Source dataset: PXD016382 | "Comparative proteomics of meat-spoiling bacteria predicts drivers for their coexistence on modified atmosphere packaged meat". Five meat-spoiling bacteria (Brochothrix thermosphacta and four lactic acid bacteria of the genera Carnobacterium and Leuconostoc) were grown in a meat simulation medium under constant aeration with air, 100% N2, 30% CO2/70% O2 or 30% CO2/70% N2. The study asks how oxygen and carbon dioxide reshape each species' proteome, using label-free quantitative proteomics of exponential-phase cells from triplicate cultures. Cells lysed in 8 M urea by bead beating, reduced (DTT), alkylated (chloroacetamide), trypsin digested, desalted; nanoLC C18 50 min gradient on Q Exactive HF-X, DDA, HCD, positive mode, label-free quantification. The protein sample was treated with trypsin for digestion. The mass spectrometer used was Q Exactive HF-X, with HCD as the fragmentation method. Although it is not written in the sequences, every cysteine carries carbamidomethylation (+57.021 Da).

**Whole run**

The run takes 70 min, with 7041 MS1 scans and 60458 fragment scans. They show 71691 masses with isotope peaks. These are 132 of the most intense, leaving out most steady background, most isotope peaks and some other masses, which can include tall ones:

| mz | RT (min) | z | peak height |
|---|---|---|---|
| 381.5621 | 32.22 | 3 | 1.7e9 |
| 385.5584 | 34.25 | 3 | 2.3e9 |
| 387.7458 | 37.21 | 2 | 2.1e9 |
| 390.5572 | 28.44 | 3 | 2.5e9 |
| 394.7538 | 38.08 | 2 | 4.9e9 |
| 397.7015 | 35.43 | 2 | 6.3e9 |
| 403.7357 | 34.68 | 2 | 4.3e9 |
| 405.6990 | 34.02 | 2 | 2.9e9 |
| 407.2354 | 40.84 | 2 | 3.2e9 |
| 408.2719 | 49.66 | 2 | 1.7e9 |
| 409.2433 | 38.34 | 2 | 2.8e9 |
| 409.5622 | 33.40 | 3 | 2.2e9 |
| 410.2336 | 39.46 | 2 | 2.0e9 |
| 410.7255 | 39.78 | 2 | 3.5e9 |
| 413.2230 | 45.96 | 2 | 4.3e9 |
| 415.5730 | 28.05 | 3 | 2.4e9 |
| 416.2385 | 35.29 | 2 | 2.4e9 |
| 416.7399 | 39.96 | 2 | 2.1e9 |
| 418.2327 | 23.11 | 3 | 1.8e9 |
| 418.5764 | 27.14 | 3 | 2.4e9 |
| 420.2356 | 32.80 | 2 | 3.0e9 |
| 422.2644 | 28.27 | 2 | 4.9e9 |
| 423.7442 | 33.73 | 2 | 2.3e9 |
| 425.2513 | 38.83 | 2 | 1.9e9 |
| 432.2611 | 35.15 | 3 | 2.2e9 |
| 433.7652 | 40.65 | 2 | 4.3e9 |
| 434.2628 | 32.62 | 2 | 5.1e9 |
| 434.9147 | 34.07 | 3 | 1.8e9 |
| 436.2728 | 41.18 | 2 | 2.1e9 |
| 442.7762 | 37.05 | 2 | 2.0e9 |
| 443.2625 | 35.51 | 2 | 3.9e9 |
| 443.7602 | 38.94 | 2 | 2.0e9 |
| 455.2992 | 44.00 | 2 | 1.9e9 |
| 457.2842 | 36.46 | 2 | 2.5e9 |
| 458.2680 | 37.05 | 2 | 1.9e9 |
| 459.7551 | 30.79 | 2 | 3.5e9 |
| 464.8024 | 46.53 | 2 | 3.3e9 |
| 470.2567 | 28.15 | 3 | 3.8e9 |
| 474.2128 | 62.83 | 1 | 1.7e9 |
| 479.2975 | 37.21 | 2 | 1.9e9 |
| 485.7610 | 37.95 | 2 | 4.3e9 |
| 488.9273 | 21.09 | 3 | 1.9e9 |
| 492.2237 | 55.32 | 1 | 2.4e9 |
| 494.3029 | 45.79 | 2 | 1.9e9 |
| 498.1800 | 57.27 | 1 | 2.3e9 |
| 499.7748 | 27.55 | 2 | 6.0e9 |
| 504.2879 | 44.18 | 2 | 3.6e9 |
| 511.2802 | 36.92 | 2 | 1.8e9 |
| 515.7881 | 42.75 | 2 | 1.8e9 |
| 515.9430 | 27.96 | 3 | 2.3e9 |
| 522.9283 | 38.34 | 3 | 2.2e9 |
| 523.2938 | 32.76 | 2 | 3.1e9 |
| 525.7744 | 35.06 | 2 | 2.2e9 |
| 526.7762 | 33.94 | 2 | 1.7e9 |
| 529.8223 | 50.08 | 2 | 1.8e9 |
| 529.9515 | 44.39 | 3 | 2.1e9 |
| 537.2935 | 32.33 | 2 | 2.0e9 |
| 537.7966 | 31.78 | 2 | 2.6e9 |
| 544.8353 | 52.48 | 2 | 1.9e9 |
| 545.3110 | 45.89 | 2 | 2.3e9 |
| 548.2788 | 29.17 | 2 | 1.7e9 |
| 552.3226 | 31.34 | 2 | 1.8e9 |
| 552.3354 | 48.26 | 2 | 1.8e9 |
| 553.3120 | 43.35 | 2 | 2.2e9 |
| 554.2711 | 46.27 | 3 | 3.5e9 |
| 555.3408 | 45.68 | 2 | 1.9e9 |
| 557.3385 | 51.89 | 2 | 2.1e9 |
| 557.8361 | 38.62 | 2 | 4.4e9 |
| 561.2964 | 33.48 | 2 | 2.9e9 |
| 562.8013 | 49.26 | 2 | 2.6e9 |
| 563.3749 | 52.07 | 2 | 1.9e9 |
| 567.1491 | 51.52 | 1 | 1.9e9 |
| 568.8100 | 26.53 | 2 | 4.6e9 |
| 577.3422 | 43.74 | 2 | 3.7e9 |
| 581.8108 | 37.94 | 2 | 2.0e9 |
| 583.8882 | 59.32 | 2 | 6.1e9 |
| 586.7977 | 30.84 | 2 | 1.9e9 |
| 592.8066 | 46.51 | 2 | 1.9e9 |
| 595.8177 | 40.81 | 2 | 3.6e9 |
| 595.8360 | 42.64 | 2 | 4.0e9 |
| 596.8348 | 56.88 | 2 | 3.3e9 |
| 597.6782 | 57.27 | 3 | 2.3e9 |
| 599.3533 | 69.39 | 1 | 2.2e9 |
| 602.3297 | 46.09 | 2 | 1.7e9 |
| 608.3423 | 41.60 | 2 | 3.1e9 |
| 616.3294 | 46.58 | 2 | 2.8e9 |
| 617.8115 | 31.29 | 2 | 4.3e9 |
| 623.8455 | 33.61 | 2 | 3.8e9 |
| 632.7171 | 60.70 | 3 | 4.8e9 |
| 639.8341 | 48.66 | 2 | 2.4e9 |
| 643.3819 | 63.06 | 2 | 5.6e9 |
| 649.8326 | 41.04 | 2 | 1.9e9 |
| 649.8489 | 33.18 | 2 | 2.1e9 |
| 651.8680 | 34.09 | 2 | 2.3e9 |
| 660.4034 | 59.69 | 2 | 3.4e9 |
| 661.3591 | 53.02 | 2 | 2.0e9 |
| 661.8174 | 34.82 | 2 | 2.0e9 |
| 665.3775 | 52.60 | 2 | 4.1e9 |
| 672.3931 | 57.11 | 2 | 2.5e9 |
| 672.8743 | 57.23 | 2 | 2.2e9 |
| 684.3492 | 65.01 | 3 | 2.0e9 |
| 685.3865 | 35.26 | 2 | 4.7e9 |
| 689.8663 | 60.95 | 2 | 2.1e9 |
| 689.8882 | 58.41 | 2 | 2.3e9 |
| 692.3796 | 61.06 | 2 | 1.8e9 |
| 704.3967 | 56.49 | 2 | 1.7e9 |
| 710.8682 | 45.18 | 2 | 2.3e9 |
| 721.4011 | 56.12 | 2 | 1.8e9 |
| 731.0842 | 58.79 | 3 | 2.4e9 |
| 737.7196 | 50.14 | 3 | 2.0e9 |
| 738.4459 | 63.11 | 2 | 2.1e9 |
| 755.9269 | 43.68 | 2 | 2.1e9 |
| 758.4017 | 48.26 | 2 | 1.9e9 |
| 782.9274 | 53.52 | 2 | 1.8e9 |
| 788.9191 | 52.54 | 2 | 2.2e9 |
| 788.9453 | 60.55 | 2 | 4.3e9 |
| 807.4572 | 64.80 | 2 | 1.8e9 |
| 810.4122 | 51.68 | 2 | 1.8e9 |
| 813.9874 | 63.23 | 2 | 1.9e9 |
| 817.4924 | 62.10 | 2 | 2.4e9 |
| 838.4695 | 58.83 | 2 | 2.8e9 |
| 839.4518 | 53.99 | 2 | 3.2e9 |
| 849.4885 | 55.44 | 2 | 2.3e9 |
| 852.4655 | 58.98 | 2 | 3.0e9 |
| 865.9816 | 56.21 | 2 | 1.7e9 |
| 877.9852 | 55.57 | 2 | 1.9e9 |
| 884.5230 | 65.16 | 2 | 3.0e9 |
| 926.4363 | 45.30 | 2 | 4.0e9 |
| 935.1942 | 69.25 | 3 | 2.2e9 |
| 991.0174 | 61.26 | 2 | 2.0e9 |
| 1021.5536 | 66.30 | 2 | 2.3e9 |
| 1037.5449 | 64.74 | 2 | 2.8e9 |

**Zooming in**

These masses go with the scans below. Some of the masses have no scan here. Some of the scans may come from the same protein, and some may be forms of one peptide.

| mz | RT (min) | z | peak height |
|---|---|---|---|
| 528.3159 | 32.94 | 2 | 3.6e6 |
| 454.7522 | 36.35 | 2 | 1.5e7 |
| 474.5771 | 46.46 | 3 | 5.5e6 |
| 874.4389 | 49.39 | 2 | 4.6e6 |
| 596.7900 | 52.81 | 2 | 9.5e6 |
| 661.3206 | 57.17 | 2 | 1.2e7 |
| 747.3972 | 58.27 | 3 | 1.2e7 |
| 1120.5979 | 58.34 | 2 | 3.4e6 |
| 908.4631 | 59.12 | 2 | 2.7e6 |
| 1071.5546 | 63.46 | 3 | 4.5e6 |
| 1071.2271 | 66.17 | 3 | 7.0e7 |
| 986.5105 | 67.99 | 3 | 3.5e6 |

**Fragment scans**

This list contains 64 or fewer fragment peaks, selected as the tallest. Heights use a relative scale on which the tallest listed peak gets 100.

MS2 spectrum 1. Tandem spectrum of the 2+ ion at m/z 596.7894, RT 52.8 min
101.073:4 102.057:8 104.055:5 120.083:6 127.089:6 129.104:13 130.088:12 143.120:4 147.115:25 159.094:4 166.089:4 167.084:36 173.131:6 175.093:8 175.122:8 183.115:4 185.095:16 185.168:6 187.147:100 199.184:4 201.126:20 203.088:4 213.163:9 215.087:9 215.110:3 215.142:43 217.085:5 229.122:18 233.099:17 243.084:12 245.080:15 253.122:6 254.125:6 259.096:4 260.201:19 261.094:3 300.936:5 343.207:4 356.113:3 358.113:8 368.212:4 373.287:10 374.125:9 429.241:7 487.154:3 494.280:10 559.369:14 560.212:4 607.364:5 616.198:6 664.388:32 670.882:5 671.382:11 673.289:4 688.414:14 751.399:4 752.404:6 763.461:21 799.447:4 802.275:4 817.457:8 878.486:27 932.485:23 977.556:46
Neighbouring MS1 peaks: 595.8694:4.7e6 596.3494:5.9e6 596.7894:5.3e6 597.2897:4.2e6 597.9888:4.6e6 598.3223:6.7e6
Peptide: EMDEEWLLK
Estimated confidence: 0.99
From: Pyruvate dehydrogenase E1 component subunit alpha (pdhA, A0A1D2LH44)
Interpreted peaks: 147.115 -> y1, 260.201 -> y2, 373.287 -> y3, 559.369 -> y4, 688.414 -> y5, 817.457 -> y6, 932.485 -> y7, 261.094 -> b2, 129.104 -> y1-H2O, 130.088 -> y1-NH3, 671.382 -> y5-NH3, 799.447 -> y6-H2O, 243.084 -> b2-H2O, 358.113 -> b3-H2O, 487.154 -> b4-H2O, 616.198 -> b5-H2O, 102.057 -> a1, 233.099 -> a2, 356.113 -> int DEE-H2O, 374.125 -> int DEE, 104.055 -> imm M, 159.094 -> imm W
Probable co-eluting peptide: TIVDVGLGYVR, charge 2, m/z 596.35; its peaks: 175.122 -> y1, 215.142 -> b2, 429.241 -> b4, 494.280 -> y4, 607.364 -> y5, 664.388 -> y6, 763.461 -> y7, 878.486 -> y8, 977.556 -> y9

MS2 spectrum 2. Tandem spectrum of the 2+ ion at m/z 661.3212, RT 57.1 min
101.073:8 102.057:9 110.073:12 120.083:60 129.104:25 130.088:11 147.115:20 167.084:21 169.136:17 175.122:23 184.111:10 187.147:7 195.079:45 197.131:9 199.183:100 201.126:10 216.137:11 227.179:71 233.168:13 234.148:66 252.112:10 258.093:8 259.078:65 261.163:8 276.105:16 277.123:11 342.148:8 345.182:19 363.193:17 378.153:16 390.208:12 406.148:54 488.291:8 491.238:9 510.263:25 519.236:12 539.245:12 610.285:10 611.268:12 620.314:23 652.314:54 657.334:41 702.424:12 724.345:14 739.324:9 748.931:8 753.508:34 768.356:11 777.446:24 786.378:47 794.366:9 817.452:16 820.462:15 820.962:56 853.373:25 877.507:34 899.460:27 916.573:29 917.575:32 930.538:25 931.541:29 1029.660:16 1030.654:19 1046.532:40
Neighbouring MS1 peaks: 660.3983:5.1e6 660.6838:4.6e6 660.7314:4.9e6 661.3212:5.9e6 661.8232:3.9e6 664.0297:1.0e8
Peptide: QM(ox)FLEFFESK
Estimated confidence: 0.99
From: Alanine--tRNA ligase (alaS, A0A1D2KAI1)
Interpreted peaks: 147.115 -> y1, 234.148 -> y2, 363.193 -> y3, 510.263 -> y4, 657.334 -> y5, 786.378 -> y6, 899.460 -> y7, 1046.532 -> y8, 276.105 -> b2, 129.104 -> y1-H2O, 130.088 -> y1-NH3, 216.137 -> y2-H2O, 345.182 -> y3-H2O, 258.093 -> b2-H2O, 259.078 -> b2-NH3, 406.148 -> b3-NH3, 519.236 -> b4-NH3, 794.366 -> b6-H2O, 101.073 -> a1, 652.314 -> precursor-H2O++, 233.168 -> int FL-CO, 261.163 -> int FL, 277.123 -> int EF, 390.208 -> int FLE, 102.057 -> imm E, 120.083 -> imm F

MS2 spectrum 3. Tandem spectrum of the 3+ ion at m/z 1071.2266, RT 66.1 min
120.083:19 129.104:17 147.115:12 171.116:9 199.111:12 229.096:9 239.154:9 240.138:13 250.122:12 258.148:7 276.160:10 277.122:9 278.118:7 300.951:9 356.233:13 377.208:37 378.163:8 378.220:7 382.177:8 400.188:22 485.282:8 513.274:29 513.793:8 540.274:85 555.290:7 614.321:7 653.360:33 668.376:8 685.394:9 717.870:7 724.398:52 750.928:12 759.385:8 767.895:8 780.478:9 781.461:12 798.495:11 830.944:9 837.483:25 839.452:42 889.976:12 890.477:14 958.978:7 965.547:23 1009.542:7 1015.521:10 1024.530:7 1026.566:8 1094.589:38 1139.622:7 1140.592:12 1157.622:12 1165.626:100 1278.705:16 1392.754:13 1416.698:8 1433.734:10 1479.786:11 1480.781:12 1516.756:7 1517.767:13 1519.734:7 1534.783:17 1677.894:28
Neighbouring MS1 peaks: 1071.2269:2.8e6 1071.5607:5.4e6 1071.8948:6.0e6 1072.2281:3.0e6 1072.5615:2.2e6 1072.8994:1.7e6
Peptide: QKVTDLLNNMFETPTSNIAEQIAIYTEK
Estimated confidence: 0.99
From: Pyruvate dehydrogenase E1 component subunit alpha (pdhA, A0A1D2LH44)
Interpreted peaks: 147.115 -> y1, 276.160 -> y2, 377.208 -> y3, 540.274 -> y4, 653.360 -> y5, 724.398 -> y6, 837.483 -> y7, 965.547 -> y8, 1094.589 -> y9, 1165.626 -> y10, 1278.705 -> y11, 1392.754 -> y12, 1479.786 -> y13, 1677.894 -> y15, 839.452 -> y15++, 889.976 -> y16++, 356.233 -> b3, 685.394 -> b6, 1026.566 -> b9, 513.793 -> b9++, 1157.622 -> b10, 1433.734 -> b12, 1534.783 -> b13, 767.895 -> b13++, 129.104 -> y1-H2O, 258.148 -> y2-H2O, 830.944 -> y15-NH3++, 239.154 -> b2-H2O, 240.138 -> b2-NH3, 555.290 -> b5-NH3, 668.376 -> b6-NH3, 780.478 -> b7-H2O, 781.461 -> b7-NH3, 1009.542 -> b9-NH3, 1140.592 -> b10-NH3, 1416.698 -> b12-NH3, 1516.756 -> b13-H2O, 1517.767 -> b13-NH3, 759.385 -> b13-NH3++, 958.978 -> b17-NH3++, 1015.521 -> b18-NH3++, 171.116 -> int TP-CO, 199.111 -> int TP, 229.096 -> int NN, 277.122 -> int FE, 400.188 -> int PTSN, 513.274 -> int PTSNI, 120.083 -> imm F, 890.477 -> y16++ M+1, 1480.781 -> y13 M+1

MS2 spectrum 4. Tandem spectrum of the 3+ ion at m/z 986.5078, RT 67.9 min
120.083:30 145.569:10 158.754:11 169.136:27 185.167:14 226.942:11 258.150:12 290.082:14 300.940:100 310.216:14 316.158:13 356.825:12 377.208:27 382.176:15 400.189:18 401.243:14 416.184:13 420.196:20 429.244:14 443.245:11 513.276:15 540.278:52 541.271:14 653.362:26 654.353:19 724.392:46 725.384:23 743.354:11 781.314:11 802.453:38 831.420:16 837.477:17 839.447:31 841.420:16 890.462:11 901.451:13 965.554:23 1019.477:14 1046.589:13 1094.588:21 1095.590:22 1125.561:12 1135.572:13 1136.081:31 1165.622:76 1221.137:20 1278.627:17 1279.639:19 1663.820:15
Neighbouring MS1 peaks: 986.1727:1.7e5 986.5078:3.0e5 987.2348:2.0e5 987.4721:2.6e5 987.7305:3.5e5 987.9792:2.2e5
Peptide: VTDLLNNMFETPTSNIAEQIAIYTEK with an M+2 precursor
Estimated confidence: 0.80
Other possibilities: VTDLLNNMFETPTSN(deam)IAEQIAIYTEK with an M+1 precursor (0.10)
The 1 Da shift has two readings: isotope or deamidation.
From: Pyruvate dehydrogenase E1 component subunit alpha (pdhA, A0A1D2LH44)
Interpreted peaks, taking the likeliest candidate: 377.208 -> y3, 540.278 -> y4, 653.362 -> y5, 724.392 -> y6, 837.477 -> y7, 965.554 -> y8, 1094.588 -> y9, 1165.622 -> y10, 839.447 -> y15++, 316.158 -> b3, 429.244 -> b4, 901.451 -> b8, 1278.627 -> b11, 258.150 -> y2-H2O, 401.243 -> a4, 400.189 -> int PTSN, 120.083 -> imm F, 1095.590 -> y9 M+1, 1279.639 -> b11 M+1

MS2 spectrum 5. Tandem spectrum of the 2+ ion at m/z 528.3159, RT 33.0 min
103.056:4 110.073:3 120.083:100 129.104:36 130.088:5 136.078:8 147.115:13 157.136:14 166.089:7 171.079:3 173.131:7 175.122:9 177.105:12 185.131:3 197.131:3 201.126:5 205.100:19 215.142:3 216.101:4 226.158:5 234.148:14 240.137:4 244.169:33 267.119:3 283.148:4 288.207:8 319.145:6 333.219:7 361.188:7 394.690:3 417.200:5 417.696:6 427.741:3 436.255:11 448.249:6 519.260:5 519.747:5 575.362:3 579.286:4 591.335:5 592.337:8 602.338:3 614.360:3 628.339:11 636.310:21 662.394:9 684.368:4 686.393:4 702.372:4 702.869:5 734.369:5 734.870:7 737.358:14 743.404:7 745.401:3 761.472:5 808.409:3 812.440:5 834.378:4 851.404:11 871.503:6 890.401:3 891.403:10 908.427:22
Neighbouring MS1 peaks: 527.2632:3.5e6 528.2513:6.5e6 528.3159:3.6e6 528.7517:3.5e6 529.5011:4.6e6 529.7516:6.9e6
Peptide: AIKEADAIPK
Estimated confidence: 0.99
From: Pyruvate dehydrogenase E1 component subunit alpha (pdhA, A0A1D2LH44)
Interpreted peaks: 147.115 -> y1, 244.169 -> y2, 614.360 -> y6, 743.404 -> y7, 871.503 -> y8, 436.255 -> y8++, 185.131 -> b2, 628.339 -> b6, 129.104 -> y1-H2O, 130.088 -> y1-NH3, 226.158 -> y2-H2O, 427.741 -> y8-NH3++, 157.136 -> a2

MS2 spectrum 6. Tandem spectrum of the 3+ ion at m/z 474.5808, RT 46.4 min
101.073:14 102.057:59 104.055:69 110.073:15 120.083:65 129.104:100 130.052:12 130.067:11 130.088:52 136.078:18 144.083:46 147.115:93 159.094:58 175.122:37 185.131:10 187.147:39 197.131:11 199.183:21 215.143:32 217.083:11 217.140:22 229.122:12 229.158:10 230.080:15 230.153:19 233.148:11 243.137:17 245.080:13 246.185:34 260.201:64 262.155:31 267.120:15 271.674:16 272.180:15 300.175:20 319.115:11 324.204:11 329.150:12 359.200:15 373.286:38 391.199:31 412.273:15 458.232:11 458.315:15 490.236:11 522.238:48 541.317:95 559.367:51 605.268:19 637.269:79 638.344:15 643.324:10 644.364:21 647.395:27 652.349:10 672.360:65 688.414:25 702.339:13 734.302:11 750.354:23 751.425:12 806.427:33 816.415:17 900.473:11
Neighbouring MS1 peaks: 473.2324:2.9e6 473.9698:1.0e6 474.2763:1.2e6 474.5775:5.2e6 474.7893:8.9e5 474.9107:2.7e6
Compared with scan 1, this peptide measures about 229.16 Da heavier. Recurring here: scan 1's y1, y2, y3, y4 and y5.
Peptide: TKEMDEEWLLK
Estimated confidence: 0.90
From: Pyruvate dehydrogenase E1 component subunit alpha (pdhA, A0A1D2LH44)
Interpreted peaks: 147.115 -> y1, 260.201 -> y2, 373.286 -> y3, 187.147 -> y3++, 559.367 -> y4, 688.414 -> y5, 230.153 -> b2, 359.200 -> b3, 490.236 -> b4, 605.268 -> b5, 129.104 -> y1-H2O, 130.088 -> y1-NH3, 271.674 -> y4-NH3++, 458.232 -> y7-NH3++, 102.057 -> imm E, 104.055 -> imm M, 159.094 -> imm W

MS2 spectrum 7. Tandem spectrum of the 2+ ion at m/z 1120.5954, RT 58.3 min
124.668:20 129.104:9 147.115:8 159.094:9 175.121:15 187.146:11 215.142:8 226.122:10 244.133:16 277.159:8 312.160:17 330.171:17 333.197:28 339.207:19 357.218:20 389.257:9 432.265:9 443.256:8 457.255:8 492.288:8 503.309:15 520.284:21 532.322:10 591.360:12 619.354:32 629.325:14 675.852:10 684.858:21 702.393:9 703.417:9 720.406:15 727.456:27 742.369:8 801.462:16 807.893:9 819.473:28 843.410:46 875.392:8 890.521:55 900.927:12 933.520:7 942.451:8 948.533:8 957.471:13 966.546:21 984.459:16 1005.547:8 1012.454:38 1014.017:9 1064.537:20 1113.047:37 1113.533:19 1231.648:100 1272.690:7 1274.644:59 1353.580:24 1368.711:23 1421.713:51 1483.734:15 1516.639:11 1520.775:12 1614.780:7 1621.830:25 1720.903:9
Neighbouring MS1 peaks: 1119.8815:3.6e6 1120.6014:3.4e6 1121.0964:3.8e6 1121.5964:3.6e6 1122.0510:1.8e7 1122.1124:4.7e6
Peptide: DKLYVTVFPEDTESIAVWK
Estimated confidence: 0.99
From: Alanine--tRNA ligase (alaS, A0A1D2KAI1)
Interpreted peaks: 147.115 -> y1, 333.197 -> y2, 432.265 -> y3, 503.309 -> y4, 703.417 -> y6, 933.520 -> y8, 1274.644 -> y11, 1421.713 -> y12, 1520.775 -> y13, 1621.830 -> y14, 1720.903 -> y15, 244.133 -> b2, 357.218 -> b3, 520.284 -> b4, 619.354 -> b5, 720.406 -> b6, 819.473 -> b7, 966.546 -> b8, 129.104 -> y1-H2O, 226.122 -> b2-H2O, 339.207 -> b3-H2O, 702.393 -> b6-H2O, 801.462 -> b7-H2O, 948.533 -> b8-H2O, 492.288 -> a4, 591.360 -> a5, 312.160 -> int ESI-H2O, 330.171 -> int ESI, 159.094 -> imm W

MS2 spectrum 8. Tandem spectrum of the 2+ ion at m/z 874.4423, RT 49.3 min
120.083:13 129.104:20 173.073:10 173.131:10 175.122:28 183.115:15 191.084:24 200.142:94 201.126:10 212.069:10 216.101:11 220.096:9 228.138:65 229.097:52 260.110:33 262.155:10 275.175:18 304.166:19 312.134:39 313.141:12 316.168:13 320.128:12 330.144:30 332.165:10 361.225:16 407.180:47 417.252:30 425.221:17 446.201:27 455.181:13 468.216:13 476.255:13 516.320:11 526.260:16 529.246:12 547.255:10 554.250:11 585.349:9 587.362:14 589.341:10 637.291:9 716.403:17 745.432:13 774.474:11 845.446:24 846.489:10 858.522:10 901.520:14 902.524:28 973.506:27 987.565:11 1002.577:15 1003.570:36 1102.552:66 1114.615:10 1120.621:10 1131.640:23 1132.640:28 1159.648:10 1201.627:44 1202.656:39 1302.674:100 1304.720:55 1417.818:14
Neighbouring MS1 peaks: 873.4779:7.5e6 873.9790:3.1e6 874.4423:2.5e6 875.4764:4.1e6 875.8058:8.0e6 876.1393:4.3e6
Peptide: NLW(diox)TVEQEEAVIER
Estimated confidence: 0.90
From: Pyruvate dehydrogenase E1 component subunit alpha (pdhA, A0A1D2LH44)
Interpreted peaks: 175.122 -> y1, 304.166 -> y2, 417.252 -> y3, 516.320 -> y4, 587.362 -> y5, 716.403 -> y6, 845.446 -> y7, 973.506 -> y8, 1102.552 -> y9, 1201.627 -> y10, 1302.674 -> y11, 228.138 -> b2, 547.255 -> b4, 529.246 -> b4-H2O, 200.142 -> a2, 173.131 -> int TV-CO, 183.115 -> int TV-H2O, 201.126 -> int TV, 320.128 -> int W(diox)T, 332.165 -> int LW(diox)

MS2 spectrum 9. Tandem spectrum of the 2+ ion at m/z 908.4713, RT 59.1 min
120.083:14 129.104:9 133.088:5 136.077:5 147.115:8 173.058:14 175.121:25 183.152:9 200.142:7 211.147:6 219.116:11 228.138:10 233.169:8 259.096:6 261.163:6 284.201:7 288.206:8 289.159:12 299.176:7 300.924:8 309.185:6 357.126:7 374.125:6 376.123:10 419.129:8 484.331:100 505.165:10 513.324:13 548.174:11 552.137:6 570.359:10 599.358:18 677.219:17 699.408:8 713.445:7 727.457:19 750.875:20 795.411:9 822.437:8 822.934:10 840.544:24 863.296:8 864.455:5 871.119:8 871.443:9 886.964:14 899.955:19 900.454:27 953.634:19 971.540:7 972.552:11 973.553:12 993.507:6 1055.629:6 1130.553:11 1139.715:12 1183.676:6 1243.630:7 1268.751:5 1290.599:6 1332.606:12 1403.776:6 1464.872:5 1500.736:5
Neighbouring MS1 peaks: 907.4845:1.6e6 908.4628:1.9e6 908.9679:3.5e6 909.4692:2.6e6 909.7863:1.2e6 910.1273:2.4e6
Peptide: (carb)-EMDEEWLLKDPIVR
Estimated confidence: 0.90
From: Pyruvate dehydrogenase E1 component subunit alpha (pdhA, A0A1D2LH44)
Interpreted peaks: 175.121 -> y1, 484.331 -> y4, 599.358 -> y5, 727.457 -> y6, 840.544 -> y7, 953.634 -> y8, 1139.715 -> y9, 570.359 -> y9++, 1268.751 -> y10, 699.408 -> y11++, 822.437 -> y13++, 173.058 -> b1, 419.129 -> b3, 548.174 -> b4, 677.219 -> b5, 863.296 -> b6, 1332.606 -> b10, 899.955 -> precursor-NH3++, 183.152 -> int PI-CO, 211.147 -> int PI, 259.096 -> int EE, 374.125 -> int DEE, 376.123 -> int MDE, 505.165 -> int MDEE, 822.934 -> y13++ M+1, 900.454 -> precursor-NH3++ M+1

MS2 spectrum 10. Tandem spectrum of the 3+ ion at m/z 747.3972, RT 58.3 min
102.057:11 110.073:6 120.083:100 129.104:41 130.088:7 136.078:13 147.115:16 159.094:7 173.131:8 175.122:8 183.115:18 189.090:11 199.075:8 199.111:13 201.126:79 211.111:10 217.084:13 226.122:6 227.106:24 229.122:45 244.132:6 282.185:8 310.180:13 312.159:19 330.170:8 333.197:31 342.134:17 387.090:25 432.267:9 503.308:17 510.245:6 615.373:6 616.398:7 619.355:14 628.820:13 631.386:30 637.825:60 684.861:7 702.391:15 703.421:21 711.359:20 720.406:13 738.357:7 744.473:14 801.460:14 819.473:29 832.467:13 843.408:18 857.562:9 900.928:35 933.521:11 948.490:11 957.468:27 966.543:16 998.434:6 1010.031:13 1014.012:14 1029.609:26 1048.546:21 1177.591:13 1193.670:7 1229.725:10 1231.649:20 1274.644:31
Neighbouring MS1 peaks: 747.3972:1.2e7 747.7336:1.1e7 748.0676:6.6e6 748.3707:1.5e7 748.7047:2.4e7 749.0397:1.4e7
The same neutral mass as scan 7, in a different charge state and at about the same time. Recurring here: scan 7's b8, y1, y2, y3, y4, y6, y8 and y11.
Peptide: DKLYVTVFPEDTESIAVWK
Estimated confidence: 0.99
From: Alanine--tRNA ligase (alaS, A0A1D2KAI1)
Interpreted peaks: 147.115 -> y1, 333.197 -> y2, 432.267 -> y3, 503.308 -> y4, 703.421 -> y6, 832.467 -> y7, 933.521 -> y8, 1048.546 -> y9, 1177.591 -> y10, 1274.644 -> y11, 637.825 -> y11++, 711.359 -> y12++, 244.132 -> b2, 619.355 -> b5, 310.180 -> b5++, 720.406 -> b6, 819.473 -> b7, 966.543 -> b8, 129.104 -> y1-H2O, 130.088 -> y1-NH3, 628.820 -> y11-H2O++, 226.122 -> b2-H2O, 227.106 -> b2-NH3, 702.391 -> b6-H2O, 801.460 -> b7-H2O, 173.131 -> int VT-CO, 183.115 -> int VT-H2O, 189.090 -> int DT-CO, 199.075 -> int DT-H2O, 201.126 -> int VT, 217.084 -> int DT, 312.159 -> int ESI-H2O, 330.170 -> int ESI, 342.134 -> int PED, 102.057 -> imm E, 120.083 -> imm F, 136.078 -> imm Y, 159.094 -> imm W
Probable co-eluting peptide: EVVESYKMPEEETGFSLGDLLGADKLK, charge 4, m/z 746.89; its peaks: 229.122 -> b2, 631.386 -> y6, 744.473 -> y7, 857.562 -> y8, 1029.609 -> y10, 1229.725 -> y12

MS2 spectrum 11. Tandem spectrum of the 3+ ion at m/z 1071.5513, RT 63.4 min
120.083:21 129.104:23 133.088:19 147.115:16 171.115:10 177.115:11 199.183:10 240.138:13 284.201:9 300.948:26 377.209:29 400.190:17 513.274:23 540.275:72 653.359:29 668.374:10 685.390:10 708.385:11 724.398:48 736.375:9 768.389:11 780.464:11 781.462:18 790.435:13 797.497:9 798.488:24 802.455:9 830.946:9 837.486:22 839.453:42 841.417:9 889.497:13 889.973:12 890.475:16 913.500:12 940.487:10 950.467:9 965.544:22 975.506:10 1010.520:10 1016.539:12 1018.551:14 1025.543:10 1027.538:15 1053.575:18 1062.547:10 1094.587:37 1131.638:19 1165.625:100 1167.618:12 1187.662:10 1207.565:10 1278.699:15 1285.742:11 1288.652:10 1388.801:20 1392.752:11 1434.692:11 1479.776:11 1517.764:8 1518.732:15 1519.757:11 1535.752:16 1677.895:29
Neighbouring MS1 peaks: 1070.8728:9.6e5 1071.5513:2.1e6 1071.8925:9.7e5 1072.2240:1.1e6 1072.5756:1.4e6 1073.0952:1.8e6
Compared with scan 3, the neutral mass is about 0.97 Da heavier. The peaks in common include scan 3's y9, y10, y11, y12, y13, y15, y15++ and y16++. Moved by the same mass, divided by the ion's charge: scan 3's b12 to 1434.692, b13 to 1535.752, b13++ to 768.389.
Peptide: QKVTDLLN(deam)NMFETPTSNIAEQIAIYTEK
Estimated confidence: 0.65
Other possibilities: QKVTDLLNN(deam)MFETPTSNIAEQIAIYTEK (0.35)
Same sequence; the site is what is uncertain.
From: Pyruvate dehydrogenase E1 component subunit alpha (pdhA, A0A1D2LH44)
Interpreted peaks, taking the likeliest candidate: 147.115 -> y1, 377.209 -> y3, 540.275 -> y4, 653.359 -> y5, 724.398 -> y6, 837.486 -> y7, 965.544 -> y8, 1094.587 -> y9, 1165.625 -> y10, 1278.699 -> y11, 1392.752 -> y12, 1479.776 -> y13, 1677.895 -> y15, 839.453 -> y15++, 889.973 -> y16++, 685.390 -> b6, 798.488 -> b7, 913.500 -> b8, 1434.692 -> b12, 1535.752 -> b13, 768.389 -> b13++, 129.104 -> y1-H2O, 830.946 -> y15-NH3++, 240.138 -> b2-NH3, 668.374 -> b6-NH3, 780.464 -> b7-H2O, 781.462 -> b7-NH3, 1010.520 -> b9-NH3, 1288.652 -> b11-NH3, 1517.764 -> b13-H2O, 1518.732 -> b13-NH3, 400.190 -> int PTSN, 513.274 -> int PTSNI, 120.083 -> imm F, 890.475 -> y16++ M+1

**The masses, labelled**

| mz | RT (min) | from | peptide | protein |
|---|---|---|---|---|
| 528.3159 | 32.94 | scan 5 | AIKEADAIPK | pdhA |
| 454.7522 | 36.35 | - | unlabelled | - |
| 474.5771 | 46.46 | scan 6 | TKEMDEEWLLK | pdhA |
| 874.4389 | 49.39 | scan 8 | NLW(diox)TVEQEEAVIER | pdhA |
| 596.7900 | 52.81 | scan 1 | EMDEEWLLK | pdhA |
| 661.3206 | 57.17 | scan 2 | QM(ox)FLEFFESK | alaS |
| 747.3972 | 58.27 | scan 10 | DKLYVTVFPEDTESIAVWK | alaS |
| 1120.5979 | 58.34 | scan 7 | DKLYVTVFPEDTESIAVWK | alaS |
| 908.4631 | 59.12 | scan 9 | (carb)-EMDEEWLLKDPIVR | pdhA |
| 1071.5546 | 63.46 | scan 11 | QKVTDLLN(deam)NMFETPTSNIAEQIAIYTEK (site uncertain) | pdhA |
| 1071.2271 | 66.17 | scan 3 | QKVTDLLNNMFETPTSNIAEQIAIYTEK | pdhA |
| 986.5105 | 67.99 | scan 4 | VTDLLNNMFETPTSNIAEQIAIYTEK with an M+2 precursor (uncertain) | pdhA |

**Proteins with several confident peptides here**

- Scans 1, 3, 4, 5, 6, 8, 9 and 11: 7 peptides of Pyruvate dehydrogenase E1 component subunit alpha (pdhA, A0A1D2LH44). These scans cover residues 286-301, 310-323 and 331-368 of its 371 residues.
- Scans 2, 7 and 10: 2 peptides of Alanine--tRNA ligase (alaS, A0A1D2KAI1). These scans cover residues 11-20 and 123-141 of its 881 residues.